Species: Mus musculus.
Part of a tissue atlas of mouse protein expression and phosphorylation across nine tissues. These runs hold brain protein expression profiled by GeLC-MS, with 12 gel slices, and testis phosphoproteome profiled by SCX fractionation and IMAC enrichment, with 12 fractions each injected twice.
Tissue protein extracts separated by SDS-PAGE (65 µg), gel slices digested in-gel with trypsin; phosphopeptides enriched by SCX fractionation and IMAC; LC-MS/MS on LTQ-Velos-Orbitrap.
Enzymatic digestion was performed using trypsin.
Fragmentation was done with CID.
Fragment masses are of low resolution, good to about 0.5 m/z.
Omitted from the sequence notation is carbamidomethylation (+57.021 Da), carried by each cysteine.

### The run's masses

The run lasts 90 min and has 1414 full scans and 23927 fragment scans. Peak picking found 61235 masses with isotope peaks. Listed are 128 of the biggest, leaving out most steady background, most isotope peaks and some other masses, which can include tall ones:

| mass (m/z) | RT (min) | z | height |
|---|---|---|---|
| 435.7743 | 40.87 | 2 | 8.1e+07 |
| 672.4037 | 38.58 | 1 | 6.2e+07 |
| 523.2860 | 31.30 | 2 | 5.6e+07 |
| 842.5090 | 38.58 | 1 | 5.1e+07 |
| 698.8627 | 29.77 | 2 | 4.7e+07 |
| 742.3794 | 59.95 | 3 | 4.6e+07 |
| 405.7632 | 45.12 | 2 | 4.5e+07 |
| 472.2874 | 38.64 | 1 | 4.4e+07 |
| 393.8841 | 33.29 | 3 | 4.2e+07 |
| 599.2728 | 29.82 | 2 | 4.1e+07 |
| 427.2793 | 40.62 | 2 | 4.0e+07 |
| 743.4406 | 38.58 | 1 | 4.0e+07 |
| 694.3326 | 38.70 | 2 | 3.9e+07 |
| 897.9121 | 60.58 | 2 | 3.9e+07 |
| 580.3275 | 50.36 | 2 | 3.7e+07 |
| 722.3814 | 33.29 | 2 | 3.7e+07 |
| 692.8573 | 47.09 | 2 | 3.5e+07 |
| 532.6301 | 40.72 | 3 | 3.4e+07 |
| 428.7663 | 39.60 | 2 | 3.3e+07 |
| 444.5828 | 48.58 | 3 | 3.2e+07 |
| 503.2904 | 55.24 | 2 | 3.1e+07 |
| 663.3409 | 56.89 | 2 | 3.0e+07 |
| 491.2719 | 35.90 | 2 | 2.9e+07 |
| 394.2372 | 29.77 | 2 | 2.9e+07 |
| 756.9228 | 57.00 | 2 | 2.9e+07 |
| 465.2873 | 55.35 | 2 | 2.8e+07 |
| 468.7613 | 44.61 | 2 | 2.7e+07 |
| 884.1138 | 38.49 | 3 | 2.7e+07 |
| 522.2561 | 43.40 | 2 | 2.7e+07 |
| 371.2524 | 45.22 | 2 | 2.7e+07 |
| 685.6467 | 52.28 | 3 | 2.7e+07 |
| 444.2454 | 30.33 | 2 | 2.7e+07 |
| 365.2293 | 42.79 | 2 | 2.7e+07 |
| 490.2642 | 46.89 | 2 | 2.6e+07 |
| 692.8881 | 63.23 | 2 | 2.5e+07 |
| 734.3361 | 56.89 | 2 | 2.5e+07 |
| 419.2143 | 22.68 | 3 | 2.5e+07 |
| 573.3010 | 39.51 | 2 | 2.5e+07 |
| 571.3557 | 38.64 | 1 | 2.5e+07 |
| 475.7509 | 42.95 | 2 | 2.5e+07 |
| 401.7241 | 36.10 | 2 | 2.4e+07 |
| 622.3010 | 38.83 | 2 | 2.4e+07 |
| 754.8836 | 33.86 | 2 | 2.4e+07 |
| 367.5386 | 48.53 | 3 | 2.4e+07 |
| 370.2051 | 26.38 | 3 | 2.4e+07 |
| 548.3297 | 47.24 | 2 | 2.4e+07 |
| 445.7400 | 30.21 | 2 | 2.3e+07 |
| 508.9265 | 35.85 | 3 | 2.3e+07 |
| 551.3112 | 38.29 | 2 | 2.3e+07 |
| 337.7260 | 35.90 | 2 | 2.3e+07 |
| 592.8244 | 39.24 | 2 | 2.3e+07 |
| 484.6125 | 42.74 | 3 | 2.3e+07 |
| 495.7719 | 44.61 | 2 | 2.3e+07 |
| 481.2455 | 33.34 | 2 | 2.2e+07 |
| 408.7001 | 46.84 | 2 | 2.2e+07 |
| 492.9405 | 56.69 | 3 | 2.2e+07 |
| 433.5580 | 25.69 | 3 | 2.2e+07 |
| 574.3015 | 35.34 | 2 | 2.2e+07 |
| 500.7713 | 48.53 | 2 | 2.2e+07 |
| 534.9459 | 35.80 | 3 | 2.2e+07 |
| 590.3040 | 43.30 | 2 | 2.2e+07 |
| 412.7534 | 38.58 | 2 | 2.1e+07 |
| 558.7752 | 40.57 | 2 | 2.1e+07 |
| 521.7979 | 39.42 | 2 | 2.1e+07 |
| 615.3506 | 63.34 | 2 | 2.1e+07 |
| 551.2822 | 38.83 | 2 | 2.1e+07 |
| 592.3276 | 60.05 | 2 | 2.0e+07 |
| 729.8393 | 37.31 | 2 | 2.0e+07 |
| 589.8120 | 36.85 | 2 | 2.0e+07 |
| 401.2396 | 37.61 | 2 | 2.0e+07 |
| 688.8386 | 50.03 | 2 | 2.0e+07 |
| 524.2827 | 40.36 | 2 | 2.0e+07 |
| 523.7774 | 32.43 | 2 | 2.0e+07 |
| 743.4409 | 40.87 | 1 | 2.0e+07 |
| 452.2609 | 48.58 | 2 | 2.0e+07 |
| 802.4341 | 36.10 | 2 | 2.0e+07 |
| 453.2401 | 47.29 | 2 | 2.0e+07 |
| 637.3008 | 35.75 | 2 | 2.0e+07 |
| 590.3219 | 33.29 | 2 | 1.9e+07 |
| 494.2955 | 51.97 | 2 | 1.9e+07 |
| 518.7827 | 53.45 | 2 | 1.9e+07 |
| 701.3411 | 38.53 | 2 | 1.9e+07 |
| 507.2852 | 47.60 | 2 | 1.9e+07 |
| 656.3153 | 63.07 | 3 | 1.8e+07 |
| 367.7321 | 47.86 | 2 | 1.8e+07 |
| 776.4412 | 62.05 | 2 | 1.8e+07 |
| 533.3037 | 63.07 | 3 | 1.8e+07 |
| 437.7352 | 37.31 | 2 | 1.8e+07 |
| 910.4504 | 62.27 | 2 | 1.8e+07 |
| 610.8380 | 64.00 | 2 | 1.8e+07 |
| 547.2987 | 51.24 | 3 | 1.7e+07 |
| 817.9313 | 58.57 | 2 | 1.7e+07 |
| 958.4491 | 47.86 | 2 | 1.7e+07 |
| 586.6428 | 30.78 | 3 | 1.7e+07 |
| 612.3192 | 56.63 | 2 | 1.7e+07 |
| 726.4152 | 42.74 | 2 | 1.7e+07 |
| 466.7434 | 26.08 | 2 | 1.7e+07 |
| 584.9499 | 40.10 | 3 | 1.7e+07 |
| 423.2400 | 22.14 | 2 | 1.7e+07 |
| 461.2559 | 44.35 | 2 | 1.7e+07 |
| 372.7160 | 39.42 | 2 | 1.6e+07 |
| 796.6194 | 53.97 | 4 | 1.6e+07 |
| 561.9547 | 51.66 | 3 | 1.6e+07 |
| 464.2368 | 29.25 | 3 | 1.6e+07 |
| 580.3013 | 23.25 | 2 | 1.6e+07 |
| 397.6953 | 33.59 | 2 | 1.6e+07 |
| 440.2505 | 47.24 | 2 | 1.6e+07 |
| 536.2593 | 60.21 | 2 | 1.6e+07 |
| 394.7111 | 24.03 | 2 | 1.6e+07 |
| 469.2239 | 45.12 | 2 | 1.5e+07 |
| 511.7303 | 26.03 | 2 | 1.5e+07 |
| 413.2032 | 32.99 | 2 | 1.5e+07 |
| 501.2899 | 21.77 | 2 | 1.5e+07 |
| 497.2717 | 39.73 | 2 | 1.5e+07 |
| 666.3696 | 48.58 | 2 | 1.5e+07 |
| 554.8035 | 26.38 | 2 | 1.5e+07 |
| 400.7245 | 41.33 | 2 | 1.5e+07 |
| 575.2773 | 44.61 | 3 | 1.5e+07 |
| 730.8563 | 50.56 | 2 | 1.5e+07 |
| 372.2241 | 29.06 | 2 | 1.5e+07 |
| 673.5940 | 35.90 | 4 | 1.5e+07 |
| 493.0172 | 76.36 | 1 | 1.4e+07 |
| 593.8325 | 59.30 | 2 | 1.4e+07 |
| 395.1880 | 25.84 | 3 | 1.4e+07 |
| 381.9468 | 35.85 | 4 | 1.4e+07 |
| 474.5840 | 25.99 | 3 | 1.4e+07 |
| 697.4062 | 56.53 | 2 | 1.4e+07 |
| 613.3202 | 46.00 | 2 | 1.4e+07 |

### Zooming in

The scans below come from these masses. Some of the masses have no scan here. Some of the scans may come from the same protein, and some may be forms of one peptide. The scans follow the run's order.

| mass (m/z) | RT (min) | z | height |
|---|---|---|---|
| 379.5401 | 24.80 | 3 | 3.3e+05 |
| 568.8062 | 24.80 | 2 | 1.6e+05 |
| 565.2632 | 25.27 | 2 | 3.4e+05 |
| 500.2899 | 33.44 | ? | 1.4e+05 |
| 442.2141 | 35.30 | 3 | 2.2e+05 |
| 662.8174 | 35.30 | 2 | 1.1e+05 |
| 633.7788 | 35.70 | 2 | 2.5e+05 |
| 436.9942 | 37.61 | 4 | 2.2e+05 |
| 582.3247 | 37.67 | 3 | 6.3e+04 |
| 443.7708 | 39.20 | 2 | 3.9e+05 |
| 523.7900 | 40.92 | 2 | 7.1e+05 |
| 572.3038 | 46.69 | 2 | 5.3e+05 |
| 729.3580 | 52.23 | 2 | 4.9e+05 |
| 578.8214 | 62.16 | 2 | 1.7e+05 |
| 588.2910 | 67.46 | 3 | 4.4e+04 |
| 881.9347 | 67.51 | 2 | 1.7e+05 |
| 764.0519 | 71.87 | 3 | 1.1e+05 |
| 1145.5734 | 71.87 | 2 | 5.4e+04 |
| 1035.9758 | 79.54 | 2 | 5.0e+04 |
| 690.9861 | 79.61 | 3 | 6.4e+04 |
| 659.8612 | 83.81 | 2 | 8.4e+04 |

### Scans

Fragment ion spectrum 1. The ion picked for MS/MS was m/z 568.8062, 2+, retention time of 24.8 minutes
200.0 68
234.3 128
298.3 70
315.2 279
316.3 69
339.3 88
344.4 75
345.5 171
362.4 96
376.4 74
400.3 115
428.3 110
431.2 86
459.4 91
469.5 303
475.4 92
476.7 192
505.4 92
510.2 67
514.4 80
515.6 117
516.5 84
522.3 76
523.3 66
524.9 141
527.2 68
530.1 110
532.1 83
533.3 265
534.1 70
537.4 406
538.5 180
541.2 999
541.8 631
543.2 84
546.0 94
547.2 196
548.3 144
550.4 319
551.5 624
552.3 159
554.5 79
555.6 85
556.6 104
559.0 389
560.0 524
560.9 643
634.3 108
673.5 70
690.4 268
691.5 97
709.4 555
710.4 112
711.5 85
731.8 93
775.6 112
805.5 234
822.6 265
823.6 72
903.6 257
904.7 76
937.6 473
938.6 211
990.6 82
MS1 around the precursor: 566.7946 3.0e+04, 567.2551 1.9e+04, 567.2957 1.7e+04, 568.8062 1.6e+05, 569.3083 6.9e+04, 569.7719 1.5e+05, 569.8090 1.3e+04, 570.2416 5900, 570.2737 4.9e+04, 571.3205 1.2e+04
Assigned peaks: {"y6+": 709.4, "precursor-H2O++": 560.0, "y8+": 937.6, "y8++": 469.5, "b3+": 315.2, "y7+": 822.6, "b8+": 903.6, "y8+ 13C": 938.6, "y2+": 234.3, "a4+": 400.3, "b7+": 775.6, "y6+ 13C": 710.4, "b4+": 428.3, "y4+": 475.4, "b9+": 990.6, "y5-H2O+": 554.5, "b8+ 13C": 904.7, "y3-H2O+": 344.4, "y7+ 13C": 823.6, "b3-NH3+": 298.3, "b2+": 200.0}
Possible identities:
1. AQDLHPLQSK - near certain, 99%
Protein: Nesprin-1 (Syne1, Q6ZWR6)

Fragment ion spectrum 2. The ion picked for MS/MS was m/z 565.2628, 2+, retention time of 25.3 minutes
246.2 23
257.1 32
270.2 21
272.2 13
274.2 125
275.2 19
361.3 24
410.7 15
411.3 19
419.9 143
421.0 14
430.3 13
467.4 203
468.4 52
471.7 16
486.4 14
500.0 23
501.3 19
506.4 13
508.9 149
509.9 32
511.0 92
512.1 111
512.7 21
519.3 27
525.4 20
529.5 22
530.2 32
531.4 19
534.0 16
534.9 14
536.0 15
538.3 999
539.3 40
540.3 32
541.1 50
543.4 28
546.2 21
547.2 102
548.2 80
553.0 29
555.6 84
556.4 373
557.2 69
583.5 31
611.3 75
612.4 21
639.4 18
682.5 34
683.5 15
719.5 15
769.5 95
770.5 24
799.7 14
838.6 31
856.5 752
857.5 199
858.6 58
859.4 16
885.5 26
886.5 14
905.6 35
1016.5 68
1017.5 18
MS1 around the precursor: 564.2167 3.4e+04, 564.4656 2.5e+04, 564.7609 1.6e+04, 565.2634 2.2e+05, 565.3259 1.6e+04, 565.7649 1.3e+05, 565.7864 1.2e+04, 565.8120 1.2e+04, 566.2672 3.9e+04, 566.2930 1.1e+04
Assigned peaks: {"y8+": 856.5, "precursor-H2O++": 556.4, "y8+ 13C": 857.5, "y9++": 508.9, "y8-H2O++": 419.9, "b2+": 274.2, "y7+": 769.5, "y5+": 611.3, "y9+": 1016.5, "y6+": 682.5, "y4+": 540.3, "b2-NH3+": 257.1, "b5+": 519.3, "y7+ 13C": 770.5, "b3+": 361.3, "a2+": 246.2, "y5+ 13C": 612.4, "y3+": 411.3, "y9+ 13C": 1017.5, "y6+ 13C": 683.5}
Possible identities:
1. ICSSAAETYK - near certain, 99%
Protein: Nesprin-1 (Syne1, Q6ZWR6)

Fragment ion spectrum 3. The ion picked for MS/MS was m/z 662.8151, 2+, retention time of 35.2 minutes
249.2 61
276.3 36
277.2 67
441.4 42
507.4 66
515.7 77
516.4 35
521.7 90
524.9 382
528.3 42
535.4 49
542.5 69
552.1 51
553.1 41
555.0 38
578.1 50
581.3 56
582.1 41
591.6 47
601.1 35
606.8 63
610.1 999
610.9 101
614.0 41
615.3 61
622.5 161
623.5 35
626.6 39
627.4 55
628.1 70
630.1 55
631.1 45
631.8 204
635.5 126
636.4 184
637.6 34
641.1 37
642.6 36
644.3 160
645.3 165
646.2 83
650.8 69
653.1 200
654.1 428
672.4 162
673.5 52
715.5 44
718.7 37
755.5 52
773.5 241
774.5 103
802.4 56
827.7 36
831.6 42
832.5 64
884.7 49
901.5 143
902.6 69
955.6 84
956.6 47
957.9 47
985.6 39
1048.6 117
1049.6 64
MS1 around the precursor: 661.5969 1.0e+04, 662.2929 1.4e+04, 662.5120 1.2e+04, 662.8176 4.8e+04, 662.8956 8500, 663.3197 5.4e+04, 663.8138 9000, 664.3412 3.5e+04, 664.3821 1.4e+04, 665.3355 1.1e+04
Assigned peaks: {"precursor-H2O++": 654.1, "y9++": 524.9, "y7+": 773.5, "b5-NH3+": 636.4, "y6+": 672.4, "y8+": 901.5, "b5-H2O+": 635.5, "y9+": 1048.6, "y7+ 13C": 774.5, "y8+ 13C": 902.6, "b2+": 277.2, "y9+ 13C": 1049.6, "a2+": 249.2, "y5+": 615.3, "y7-H2O+": 755.5, "y6+ 13C": 673.5, "b4-NH3+": 535.4, "y3+": 441.4, "y4+": 528.3, "b5-NH3+ 13C": 637.6}
Possible identities:
1. YLFQTGSSHER - near certain, 99%
Protein: Nesprin-1 (Syne1, Q6ZWR6)

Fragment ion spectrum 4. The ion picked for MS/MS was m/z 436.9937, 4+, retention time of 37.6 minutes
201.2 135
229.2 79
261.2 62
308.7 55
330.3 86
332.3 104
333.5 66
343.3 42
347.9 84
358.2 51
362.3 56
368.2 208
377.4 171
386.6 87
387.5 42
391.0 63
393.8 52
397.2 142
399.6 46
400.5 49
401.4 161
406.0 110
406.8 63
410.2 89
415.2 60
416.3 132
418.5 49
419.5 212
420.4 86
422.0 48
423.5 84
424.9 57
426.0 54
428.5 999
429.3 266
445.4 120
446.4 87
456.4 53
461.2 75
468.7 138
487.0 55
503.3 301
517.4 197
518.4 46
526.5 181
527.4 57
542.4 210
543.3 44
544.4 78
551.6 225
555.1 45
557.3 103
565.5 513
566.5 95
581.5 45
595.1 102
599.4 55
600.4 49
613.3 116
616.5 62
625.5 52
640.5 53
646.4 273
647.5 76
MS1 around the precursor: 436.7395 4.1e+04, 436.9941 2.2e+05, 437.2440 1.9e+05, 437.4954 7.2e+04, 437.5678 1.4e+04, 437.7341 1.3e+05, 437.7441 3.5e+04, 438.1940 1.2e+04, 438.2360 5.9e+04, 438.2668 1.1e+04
Assigned peaks: {"b10++": 565.5, "y4+": 503.3, "y9++": 526.5, "y6++ or b10+++": 377.4, "b8++ or y12+++": 468.7, "y3+": 416.3, "y7++": 406.0, "b5+": 557.3, "y10++": 595.1, "b6++": 347.9, "y5+": 616.5, "b4+": 456.4, "b3+": 343.3}
Possible identities:
1. RGEITHLQGHLSQLR - near certain, 99%
Protein: Nesprin-1 (Syne1, Q6ZWR6)

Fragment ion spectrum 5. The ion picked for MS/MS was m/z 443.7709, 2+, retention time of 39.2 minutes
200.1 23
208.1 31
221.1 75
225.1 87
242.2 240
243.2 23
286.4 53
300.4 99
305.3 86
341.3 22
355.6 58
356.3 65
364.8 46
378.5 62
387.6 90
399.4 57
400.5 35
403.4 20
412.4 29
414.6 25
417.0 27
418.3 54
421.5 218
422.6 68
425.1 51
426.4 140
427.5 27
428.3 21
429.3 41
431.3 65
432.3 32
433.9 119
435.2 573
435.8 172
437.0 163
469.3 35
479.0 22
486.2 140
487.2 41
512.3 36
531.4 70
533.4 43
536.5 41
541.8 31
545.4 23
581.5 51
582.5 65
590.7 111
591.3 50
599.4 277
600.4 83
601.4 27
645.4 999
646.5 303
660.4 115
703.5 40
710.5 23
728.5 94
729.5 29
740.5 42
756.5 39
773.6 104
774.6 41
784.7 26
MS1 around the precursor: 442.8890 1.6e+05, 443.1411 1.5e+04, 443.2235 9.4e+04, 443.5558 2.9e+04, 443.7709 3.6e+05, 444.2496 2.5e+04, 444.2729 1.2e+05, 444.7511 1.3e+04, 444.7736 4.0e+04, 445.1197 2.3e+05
Assigned peaks: {"y6+": 645.4, "precursor-H2O++": 435.2, "y6+ 13C": 646.5, "b2+": 242.2, "y7+": 773.6, "y7++": 387.6, "b2-NH3+": 225.1, "y3+": 305.3, "y5+": 531.4, "b5+": 582.5, "b3+": 356.3, "y4+": 418.3, "b7+": 740.5, "y7+ 13C": 774.6, "y7-NH3+": 756.5, "b4+": 469.3}
Possible identities:
1. IQNLLGTK - near certain, 99%
Protein: Nesprin-1 (Syne1, Q6ZWR6)

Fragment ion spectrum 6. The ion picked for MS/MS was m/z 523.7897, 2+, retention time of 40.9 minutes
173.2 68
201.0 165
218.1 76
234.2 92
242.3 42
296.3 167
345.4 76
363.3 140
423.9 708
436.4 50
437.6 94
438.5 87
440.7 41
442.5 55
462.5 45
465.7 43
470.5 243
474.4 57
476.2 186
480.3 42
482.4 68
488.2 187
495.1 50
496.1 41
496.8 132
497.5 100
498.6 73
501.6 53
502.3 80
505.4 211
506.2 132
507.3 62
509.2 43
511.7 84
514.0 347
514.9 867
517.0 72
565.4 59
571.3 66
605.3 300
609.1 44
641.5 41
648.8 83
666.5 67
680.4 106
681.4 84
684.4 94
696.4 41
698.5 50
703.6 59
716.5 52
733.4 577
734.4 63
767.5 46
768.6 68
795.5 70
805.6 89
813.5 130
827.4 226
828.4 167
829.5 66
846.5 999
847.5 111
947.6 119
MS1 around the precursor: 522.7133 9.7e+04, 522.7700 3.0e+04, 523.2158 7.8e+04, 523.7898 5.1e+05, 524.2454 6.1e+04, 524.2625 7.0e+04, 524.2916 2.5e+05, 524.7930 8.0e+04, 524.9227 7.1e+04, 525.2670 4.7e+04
Assigned peaks: {"y7+": 846.5, "precursor-H2O++": 514.9, "y7++": 423.9, "y6+": 733.4, "y5+": 605.3, "y4+": 476.2, "b3-H2O+": 296.3, "b2+": 201.0, "y3+": 363.3, "b7+": 813.5, "y8+": 947.6, "y7+ 13C": 847.5, "b6+": 684.4, "y2+": 234.2, "b7-H2O+": 795.5, "a2+": 173.2, "b6-H2O+": 666.5, "b5+": 571.3, "y6+ 13C": 734.4, "y8++": 474.4}
Possible identities:
1. VTIQEIESK - near certain, 99%
Protein: Nesprin-1 (Syne1, Q6ZWR6)

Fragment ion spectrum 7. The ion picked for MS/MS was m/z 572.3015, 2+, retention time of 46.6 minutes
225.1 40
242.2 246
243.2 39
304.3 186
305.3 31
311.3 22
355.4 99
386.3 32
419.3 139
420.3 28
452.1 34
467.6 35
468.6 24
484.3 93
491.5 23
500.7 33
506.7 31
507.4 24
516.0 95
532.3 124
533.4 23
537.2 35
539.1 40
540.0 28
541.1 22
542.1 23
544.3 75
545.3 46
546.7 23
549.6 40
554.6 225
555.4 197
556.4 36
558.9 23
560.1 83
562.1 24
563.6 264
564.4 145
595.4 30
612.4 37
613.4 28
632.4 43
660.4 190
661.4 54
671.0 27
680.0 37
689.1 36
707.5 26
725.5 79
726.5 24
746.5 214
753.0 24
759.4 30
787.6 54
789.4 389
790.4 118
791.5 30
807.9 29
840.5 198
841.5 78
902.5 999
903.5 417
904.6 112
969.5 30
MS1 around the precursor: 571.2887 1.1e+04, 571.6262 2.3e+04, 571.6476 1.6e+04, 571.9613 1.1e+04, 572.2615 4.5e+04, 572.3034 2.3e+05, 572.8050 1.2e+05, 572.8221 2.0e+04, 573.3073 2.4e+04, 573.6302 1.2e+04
Assigned peaks: {"y7+": 902.5, "y7+ 13C": 903.5, "y6+": 789.4, "precursor-H2O++": 563.6, "b2+": 242.2, "b7+": 840.5, "y5+": 660.4, "y2+": 304.3, "y3+": 419.3, "y4+": 532.3, "y6+ 13C": 790.4, "b3+": 355.4, "y8++": 516.0, "b4+": 484.3, "b6+": 725.5, "b7+ 13C": 841.5, "y5+ 13C": 661.4, "b2-NH3+": 225.1, "b5+": 612.4, "b5-NH3+": 595.4, "b8+": 969.5, "y3+ 13C": 420.3, "b6-H2O+": 707.5, "b6+ 13C": 726.5, "y4+ 13C": 533.4}
Possible identities:
1. LQLEQLDER - near certain, 99%
Protein: Nesprin-1 (Syne1, Q6ZWR6)

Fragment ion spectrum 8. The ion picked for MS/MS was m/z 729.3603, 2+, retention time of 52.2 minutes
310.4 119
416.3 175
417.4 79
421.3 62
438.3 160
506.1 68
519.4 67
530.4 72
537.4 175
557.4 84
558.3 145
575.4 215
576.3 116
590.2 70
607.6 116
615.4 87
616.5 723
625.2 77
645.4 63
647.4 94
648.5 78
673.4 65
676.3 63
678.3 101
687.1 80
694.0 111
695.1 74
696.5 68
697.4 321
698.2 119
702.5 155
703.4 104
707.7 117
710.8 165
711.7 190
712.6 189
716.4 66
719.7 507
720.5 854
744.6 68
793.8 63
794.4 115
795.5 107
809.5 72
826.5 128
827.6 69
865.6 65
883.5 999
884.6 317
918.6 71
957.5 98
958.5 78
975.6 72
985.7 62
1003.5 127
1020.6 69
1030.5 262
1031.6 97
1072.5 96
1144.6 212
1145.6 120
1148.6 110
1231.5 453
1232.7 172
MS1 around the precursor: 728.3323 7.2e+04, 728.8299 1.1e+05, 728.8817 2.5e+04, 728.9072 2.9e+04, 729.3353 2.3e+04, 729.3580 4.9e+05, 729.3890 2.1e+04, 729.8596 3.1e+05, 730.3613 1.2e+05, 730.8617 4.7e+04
Assigned peaks: {"y7+": 883.5, "precursor-H2O++": 720.5, "y10++": 616.5, "y10+": 1231.5, "y5+": 697.4, "y7+ 13C": 884.6, "y8+": 1030.5, "b5+": 575.4, "y9+": 1144.6, "y4+": 537.4, "y10+ 13C": 1232.7, "y3+": 438.3, "b5-NH3+": 558.3, "y6+": 826.5, "b9-NH3+": 1003.5, "y9+ 13C": 1145.6, "y5+ 13C": 698.2, "y2+": 310.4, "b10+": 1148.6, "y8+ 13C": 1031.6, "b6-NH3+": 615.4, "b5-H2O+": 557.4, "y6-NH3+": 809.5, "y6+ 13C": 827.6, "b9+": 1020.6, "y4-H2O+": 519.4, "y3-NH3+": 421.3}
Possible identities:
1. LLSNFGECVQYK - near certain, 99%
Protein: Nesprin-1 (Syne1, Q6ZWR6)

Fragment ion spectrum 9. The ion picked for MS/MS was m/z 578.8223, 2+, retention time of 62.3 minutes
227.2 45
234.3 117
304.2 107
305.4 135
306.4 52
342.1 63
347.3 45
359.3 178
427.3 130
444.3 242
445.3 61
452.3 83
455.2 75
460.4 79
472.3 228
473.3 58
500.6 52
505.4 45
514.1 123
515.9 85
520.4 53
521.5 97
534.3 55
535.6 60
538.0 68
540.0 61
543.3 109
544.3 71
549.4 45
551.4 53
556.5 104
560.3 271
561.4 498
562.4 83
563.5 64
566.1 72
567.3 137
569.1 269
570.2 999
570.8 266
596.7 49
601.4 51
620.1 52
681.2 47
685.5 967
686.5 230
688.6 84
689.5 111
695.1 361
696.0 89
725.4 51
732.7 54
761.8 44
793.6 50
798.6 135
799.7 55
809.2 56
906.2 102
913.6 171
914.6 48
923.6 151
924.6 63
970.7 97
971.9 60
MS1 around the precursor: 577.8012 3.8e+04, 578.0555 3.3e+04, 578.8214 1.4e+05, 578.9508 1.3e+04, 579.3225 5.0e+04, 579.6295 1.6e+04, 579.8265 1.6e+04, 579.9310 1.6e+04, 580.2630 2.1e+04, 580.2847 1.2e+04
Assigned peaks: {"precursor-H2O++": 570.2, "y6+": 685.5, "a4+": 444.3, "y6+ 13C": 686.5, "b4+": 472.3, "b3+": 359.3, "y8+": 913.6, "b8+": 923.6, "y7+": 798.6, "y2+": 234.3, "y9+": 970.7, "y4+": 460.4, "b8+ 13C": 924.6, "y9+ 13C": 971.9, "b4+ 13C": 473.3, "y7+ 13C": 799.7, "b5-H2O+": 551.4, "y8+ 13C": 914.6, "y3+": 347.3}
Possible identities:
1. WGDLPQIISK - near certain, 99%
Protein: Nesprin-1 (Syne1, Q6ZWR6)

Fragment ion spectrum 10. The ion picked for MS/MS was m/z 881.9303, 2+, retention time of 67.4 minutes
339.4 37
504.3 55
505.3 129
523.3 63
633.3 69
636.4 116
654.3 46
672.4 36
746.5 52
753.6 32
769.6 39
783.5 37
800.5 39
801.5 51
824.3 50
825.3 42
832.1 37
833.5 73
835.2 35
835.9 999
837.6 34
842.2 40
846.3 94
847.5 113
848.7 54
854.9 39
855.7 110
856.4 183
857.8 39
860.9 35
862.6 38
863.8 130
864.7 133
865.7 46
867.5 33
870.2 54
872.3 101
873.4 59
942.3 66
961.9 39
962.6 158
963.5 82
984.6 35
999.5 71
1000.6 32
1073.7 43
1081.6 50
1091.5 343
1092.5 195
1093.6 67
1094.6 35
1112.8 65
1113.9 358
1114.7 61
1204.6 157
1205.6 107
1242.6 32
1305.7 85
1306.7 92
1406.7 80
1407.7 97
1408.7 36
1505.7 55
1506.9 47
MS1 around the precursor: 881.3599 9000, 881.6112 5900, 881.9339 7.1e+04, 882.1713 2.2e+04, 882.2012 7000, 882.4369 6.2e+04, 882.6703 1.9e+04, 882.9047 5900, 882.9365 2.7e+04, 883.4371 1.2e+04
Assigned peaks: {"y9+": 1091.5, "y9+ 13C": 1092.5, "y8+": 962.6, "y10+": 1204.6, "y7+": 847.5, "y10+ 13C": 1205.6, "y11+": 1305.7, "y8+ 13C": 963.5, "y12+": 1406.7, "b9-H2O+": 999.5, "y5+": 633.3, "y4+": 504.3, "y13+": 1505.7, "y7+ 13C": 848.7, "y6+": 746.5, "b7+": 801.5, "b6-H2O+": 654.3, "b7-H2O+": 783.5, "b6+": 672.4, "b11-NH3+": 1242.6}
Possible identities:
1. EQVTTLEDTLEEDIK - near certain, 99%
Protein: Nesprin-1 (Syne1, Q6ZWR6)

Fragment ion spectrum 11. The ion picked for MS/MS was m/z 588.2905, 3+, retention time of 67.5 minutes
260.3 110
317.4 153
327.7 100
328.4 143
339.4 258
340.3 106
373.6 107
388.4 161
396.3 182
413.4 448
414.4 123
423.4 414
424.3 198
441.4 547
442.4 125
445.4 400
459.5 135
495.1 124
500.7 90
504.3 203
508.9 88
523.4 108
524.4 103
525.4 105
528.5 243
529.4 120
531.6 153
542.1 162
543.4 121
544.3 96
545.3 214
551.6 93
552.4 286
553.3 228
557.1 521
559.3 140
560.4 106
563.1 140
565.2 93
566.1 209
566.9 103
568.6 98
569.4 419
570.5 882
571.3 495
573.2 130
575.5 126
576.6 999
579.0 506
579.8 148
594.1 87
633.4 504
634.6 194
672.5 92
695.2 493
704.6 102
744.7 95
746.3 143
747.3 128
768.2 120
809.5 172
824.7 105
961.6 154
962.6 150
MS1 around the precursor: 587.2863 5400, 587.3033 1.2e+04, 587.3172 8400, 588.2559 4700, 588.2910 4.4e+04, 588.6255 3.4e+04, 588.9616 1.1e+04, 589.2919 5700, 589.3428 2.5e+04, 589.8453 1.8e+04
The same neutral mass as scan 10, in a different charge state and at about the same time. Shared peaks include that scan's y4+, y5+ and y6+.
Assigned peaks: {"b10-H2O++": 557.1, "y5+": 633.4, "b12++": 695.2, "y4+": 504.3, "y5+ 13C": 634.6, "y5++": 317.4, "y6+": 746.3, "b5+": 559.3, "y2+": 260.3}
Possible identities:
1. EQVTTLEDTLEEDIK - near certain, 99%
Protein: Nesprin-1 (Syne1, Q6ZWR6)

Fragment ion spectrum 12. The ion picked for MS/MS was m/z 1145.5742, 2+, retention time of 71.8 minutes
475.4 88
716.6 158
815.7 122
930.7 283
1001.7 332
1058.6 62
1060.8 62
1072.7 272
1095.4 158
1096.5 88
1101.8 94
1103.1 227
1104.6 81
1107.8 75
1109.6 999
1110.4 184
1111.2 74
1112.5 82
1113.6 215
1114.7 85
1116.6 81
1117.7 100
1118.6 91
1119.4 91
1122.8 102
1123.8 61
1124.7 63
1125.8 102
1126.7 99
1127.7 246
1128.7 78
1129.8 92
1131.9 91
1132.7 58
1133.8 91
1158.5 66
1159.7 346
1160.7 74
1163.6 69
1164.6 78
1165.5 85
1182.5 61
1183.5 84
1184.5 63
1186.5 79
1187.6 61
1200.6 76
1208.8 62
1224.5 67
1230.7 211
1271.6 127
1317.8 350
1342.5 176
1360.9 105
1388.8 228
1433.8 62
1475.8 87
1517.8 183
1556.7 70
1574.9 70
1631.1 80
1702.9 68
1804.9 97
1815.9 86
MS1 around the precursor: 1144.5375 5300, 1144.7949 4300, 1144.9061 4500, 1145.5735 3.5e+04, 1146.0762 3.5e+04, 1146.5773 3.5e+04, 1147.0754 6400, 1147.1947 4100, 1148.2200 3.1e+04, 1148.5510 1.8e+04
Assigned peaks: {"y13+": 1317.8, "y11+": 1159.7, "y9+": 1001.7, "y8+": 930.7, "y10+": 1072.7, "y14+": 1388.8, "b11-H2O+": 1113.6, "y12+": 1230.7, "y15+": 1517.8, "y6+": 716.6, "b13-H2O+": 1271.6, "y7+": 815.7, "y18+": 1804.9, "y4+": 475.4, "b15+": 1475.8, "b18+": 1815.9, "b11-H2O+ 13C": 1114.7, "y16+": 1631.1, "b12-H2O+": 1200.6, "y11+ 13C": 1160.7, "b16-H2O+": 1556.7, "b16+": 1574.9, "b17+": 1702.9}
Possible identities:
1. ENELSSLEASASAADVQISQIK - near certain, 99%
Protein: Nesprin-1 (Syne1, Q6ZWR6)

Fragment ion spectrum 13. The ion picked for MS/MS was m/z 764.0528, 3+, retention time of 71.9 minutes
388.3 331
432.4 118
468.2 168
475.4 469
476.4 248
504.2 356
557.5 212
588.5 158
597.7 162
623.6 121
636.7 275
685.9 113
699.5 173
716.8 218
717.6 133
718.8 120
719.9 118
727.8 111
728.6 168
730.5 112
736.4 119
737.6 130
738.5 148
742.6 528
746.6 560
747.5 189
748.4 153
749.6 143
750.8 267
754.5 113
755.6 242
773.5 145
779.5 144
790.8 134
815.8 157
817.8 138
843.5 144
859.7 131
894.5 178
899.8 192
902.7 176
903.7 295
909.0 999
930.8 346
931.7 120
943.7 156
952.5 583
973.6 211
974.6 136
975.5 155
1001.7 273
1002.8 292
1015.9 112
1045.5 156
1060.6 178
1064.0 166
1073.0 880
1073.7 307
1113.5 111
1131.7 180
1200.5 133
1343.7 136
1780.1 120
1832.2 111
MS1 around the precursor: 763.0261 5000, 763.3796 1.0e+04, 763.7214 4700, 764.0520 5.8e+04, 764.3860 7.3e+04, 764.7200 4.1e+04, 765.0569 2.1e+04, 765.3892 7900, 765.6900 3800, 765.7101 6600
The same neutral mass as scan 12, in a different charge state and at about the same time. Recurring here: scan 12's y4+, y6+, y7+, y8+ and y9+.
Assigned peaks: {"b21++ or y10+": 1073.0, "y4+": 475.4, "y8+": 930.8, "y3+": 388.3, "b13-H2O++": 636.7, "y9+": 1001.7, "b7-H2O+": 755.6, "y6+": 716.8, "b11-H2O++": 557.5, "b9+": 973.6, "b18-H2O++": 899.8, "b11+": 1131.7, "b10+": 1060.6, "b8+": 902.7, "y6-NH3+": 699.5, "y5+": 588.5, "y7+": 815.8, "b15++": 738.5, "b7+": 773.5, "b9+ 13C": 974.6, "y6+ 13C": 717.6, "y17++": 859.7, "y8+ 13C": 931.7}
Possible identities:
1. ENELSSLEASASAADVQISQIK - near certain, 99%
Protein: Nesprin-1 (Syne1, Q6ZWR6)

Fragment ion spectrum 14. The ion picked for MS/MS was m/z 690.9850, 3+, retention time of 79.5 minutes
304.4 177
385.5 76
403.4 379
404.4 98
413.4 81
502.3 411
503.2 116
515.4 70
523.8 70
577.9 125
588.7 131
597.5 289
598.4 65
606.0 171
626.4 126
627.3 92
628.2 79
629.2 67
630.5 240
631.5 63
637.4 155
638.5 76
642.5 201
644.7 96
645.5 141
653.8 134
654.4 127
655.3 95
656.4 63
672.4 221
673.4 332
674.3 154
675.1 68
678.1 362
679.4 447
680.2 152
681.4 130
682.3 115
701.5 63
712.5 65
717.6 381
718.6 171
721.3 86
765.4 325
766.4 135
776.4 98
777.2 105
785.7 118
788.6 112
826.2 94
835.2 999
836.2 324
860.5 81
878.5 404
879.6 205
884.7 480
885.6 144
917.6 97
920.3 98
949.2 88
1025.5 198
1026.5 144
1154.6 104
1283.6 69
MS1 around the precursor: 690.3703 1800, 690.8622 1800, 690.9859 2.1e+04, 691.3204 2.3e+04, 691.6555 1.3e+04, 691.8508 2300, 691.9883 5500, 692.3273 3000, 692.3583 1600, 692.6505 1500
Assigned peaks: {"b14++": 835.2, "b15++": 884.7, "y4+": 502.3, "b7+": 878.5, "y6+": 717.6, "y3+": 403.4, "b11++": 678.1, "b6+": 765.4, "y10++": 597.5, "y5+": 630.5, "b7+ 13C": 879.6, "b10++": 642.5, "b8+": 1025.5, "y2+": 304.4, "y6+ 13C": 718.6, "b5+": 637.4, "b8+ 13C": 1026.5, "b6+ 13C": 766.4, "b9++": 577.9, "b13++": 785.7, "y4+ 13C": 503.2, "y7+": 788.6, "b9+": 1154.6, "y3+ 13C": 404.4, "y8+": 917.6, "b14-H2O++": 826.2, "b16++": 949.2, "b12++": 721.3, "b7-H2O+": 860.5, "b5+ 13C": 638.5, "y3-H2O+": 385.5, "y9++": 523.8, "b10+": 1283.6, "b12-H2O++": 712.5, "y5+ 13C": 631.5}
Possible identities:
1. VDDCFQLFEEASQVVER - near certain, 99%
Protein: Nesprin-1 (Syne1, Q6ZWR6)

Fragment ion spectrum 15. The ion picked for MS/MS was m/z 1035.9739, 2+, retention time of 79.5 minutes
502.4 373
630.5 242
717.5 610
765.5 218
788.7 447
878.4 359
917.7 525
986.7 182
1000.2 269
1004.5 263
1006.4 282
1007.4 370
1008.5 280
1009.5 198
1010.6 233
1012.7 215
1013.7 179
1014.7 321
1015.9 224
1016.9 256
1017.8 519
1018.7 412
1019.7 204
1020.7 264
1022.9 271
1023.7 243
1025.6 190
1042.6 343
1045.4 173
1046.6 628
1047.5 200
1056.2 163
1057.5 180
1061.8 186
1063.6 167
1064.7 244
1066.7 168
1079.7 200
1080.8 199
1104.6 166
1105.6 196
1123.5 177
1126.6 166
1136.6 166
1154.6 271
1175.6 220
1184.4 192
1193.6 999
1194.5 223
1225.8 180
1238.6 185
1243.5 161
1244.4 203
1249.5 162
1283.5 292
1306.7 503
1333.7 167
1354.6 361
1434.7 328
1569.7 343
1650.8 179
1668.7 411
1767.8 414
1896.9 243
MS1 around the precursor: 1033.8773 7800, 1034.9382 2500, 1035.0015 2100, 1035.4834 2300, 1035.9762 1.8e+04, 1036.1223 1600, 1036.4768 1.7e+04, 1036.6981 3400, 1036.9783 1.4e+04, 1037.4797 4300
The same neutral mass as scan 14, at another charge and at about the same time. Recurring here: scan 14's b7+, b8+, b9+, b10+, y4+, y5+, y6+ and y8+.
Assigned peaks: {"y10+": 1193.6, "y9+": 1046.6, "y6+": 717.5, "y8+": 917.7, "y11+": 1306.7, "b15+": 1767.8, "b14+": 1668.7, "y4+": 502.4, "b8-H2O+": 1007.4, "b11+": 1354.6, "b7+": 878.4, "b13+": 1569.7, "y12+": 1434.7, "b10+": 1283.5, "b9+": 1154.6, "b16+": 1896.9, "y5+": 630.5, "y10+ 13C": 1194.5, "y10-H2O+": 1175.6, "y9+ 13C": 1047.5, "b8+": 1025.6, "y16++": 986.7, "b14-H2O+": 1650.8, "a9+": 1126.6, "b9-H2O+": 1136.6}
Possible identities:
1. VDDCFQLFEEASQVVER - near certain, 99%
Protein: Nesprin-1 (Syne1, Q6ZWR6)

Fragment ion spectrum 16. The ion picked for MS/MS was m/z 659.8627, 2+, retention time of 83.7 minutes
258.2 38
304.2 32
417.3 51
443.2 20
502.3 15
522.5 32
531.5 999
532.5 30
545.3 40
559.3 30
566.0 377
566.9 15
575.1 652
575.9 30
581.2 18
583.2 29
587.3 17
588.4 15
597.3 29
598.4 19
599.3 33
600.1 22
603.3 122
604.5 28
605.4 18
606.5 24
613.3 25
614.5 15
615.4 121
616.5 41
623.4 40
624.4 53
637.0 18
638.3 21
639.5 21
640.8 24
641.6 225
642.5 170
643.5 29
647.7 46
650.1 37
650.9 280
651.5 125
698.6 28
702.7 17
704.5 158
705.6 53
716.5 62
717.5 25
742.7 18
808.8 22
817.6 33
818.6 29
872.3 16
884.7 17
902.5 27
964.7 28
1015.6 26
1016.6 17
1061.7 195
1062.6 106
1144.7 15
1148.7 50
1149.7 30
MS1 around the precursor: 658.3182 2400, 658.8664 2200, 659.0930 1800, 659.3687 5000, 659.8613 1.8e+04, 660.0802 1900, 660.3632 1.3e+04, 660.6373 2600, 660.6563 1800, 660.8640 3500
Assigned peaks: {"y8++": 531.5, "y9++": 575.1, "y9-H2O++": 566.0, "precursor-H2O++": 650.9, "y8+": 1061.7, "y5+": 704.5, "y4+": 603.3, "b6+": 615.4, "y8+ 13C": 1062.6, "b7+": 716.5, "y5+ 13C": 705.6, "y3+": 417.3, "y9+": 1148.7, "b6+ 13C": 616.5, "b3+": 258.2, "y6+": 817.6, "y2+": 304.2, "y9+ 13C": 1149.7, "b7-H2O+": 698.6, "y7+": 964.7, "b8+": 902.5, "b9+": 1015.6, "b7+ 13C": 717.5, "b9+ 13C": 1016.6, "b10+": 1144.7}
Possible identities:
1. GLSPFLTWLER - near certain, 99%
Protein: Nesprin-1 (Syne1, Q6ZWR6)

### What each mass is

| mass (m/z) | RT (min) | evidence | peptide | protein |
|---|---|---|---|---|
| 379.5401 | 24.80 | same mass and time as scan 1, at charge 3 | AQDLHPLQSK | Syne1 |
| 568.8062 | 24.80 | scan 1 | AQDLHPLQSK | Syne1 |
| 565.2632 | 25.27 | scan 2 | ICSSAAETYK | Syne1 |
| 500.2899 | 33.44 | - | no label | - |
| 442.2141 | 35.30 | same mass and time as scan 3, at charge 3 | YLFQTGSSHER | Syne1 |
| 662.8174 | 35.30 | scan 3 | YLFQTGSSHER | Syne1 |
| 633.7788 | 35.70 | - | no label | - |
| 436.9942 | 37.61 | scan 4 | RGEITHLQGHLSQLR | Syne1 |
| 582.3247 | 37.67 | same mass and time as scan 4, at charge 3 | RGEITHLQGHLSQLR | Syne1 |
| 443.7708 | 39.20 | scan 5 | IQNLLGTK | Syne1 |
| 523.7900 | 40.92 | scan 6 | VTIQEIESK | Syne1 |
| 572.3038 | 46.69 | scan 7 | LQLEQLDER | Syne1 |
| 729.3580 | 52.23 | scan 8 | LLSNFGECVQYK | Syne1 |
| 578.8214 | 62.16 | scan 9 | WGDLPQIISK | Syne1 |
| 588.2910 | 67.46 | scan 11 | EQVTTLEDTLEEDIK | Syne1 |
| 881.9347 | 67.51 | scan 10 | EQVTTLEDTLEEDIK | Syne1 |
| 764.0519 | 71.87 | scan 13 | ENELSSLEASASAADVQISQIK | Syne1 |
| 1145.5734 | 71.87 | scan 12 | ENELSSLEASASAADVQISQIK | Syne1 |
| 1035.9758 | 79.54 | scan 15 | VDDCFQLFEEASQVVER | Syne1 |
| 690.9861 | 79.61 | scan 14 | VDDCFQLFEEASQVVER | Syne1 |
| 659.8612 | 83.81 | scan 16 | GLSPFLTWLER | Syne1 |

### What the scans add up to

- Scans 1, 2, 3, 4, 5, 6, 7, 8, 9, 10, 11, 12, 13, 14, 15 and 16: 13 peptides of Nesprin-1 (Syne1, Q6ZWR6). These scans cover residues 1227-1238, 1353-1363, 1423-1437, 1464-1494, 1579-1588, 1661-1671, 1735-1753, 1815-1829, 1834-1860 and 1960-1967 of its 8799 residues.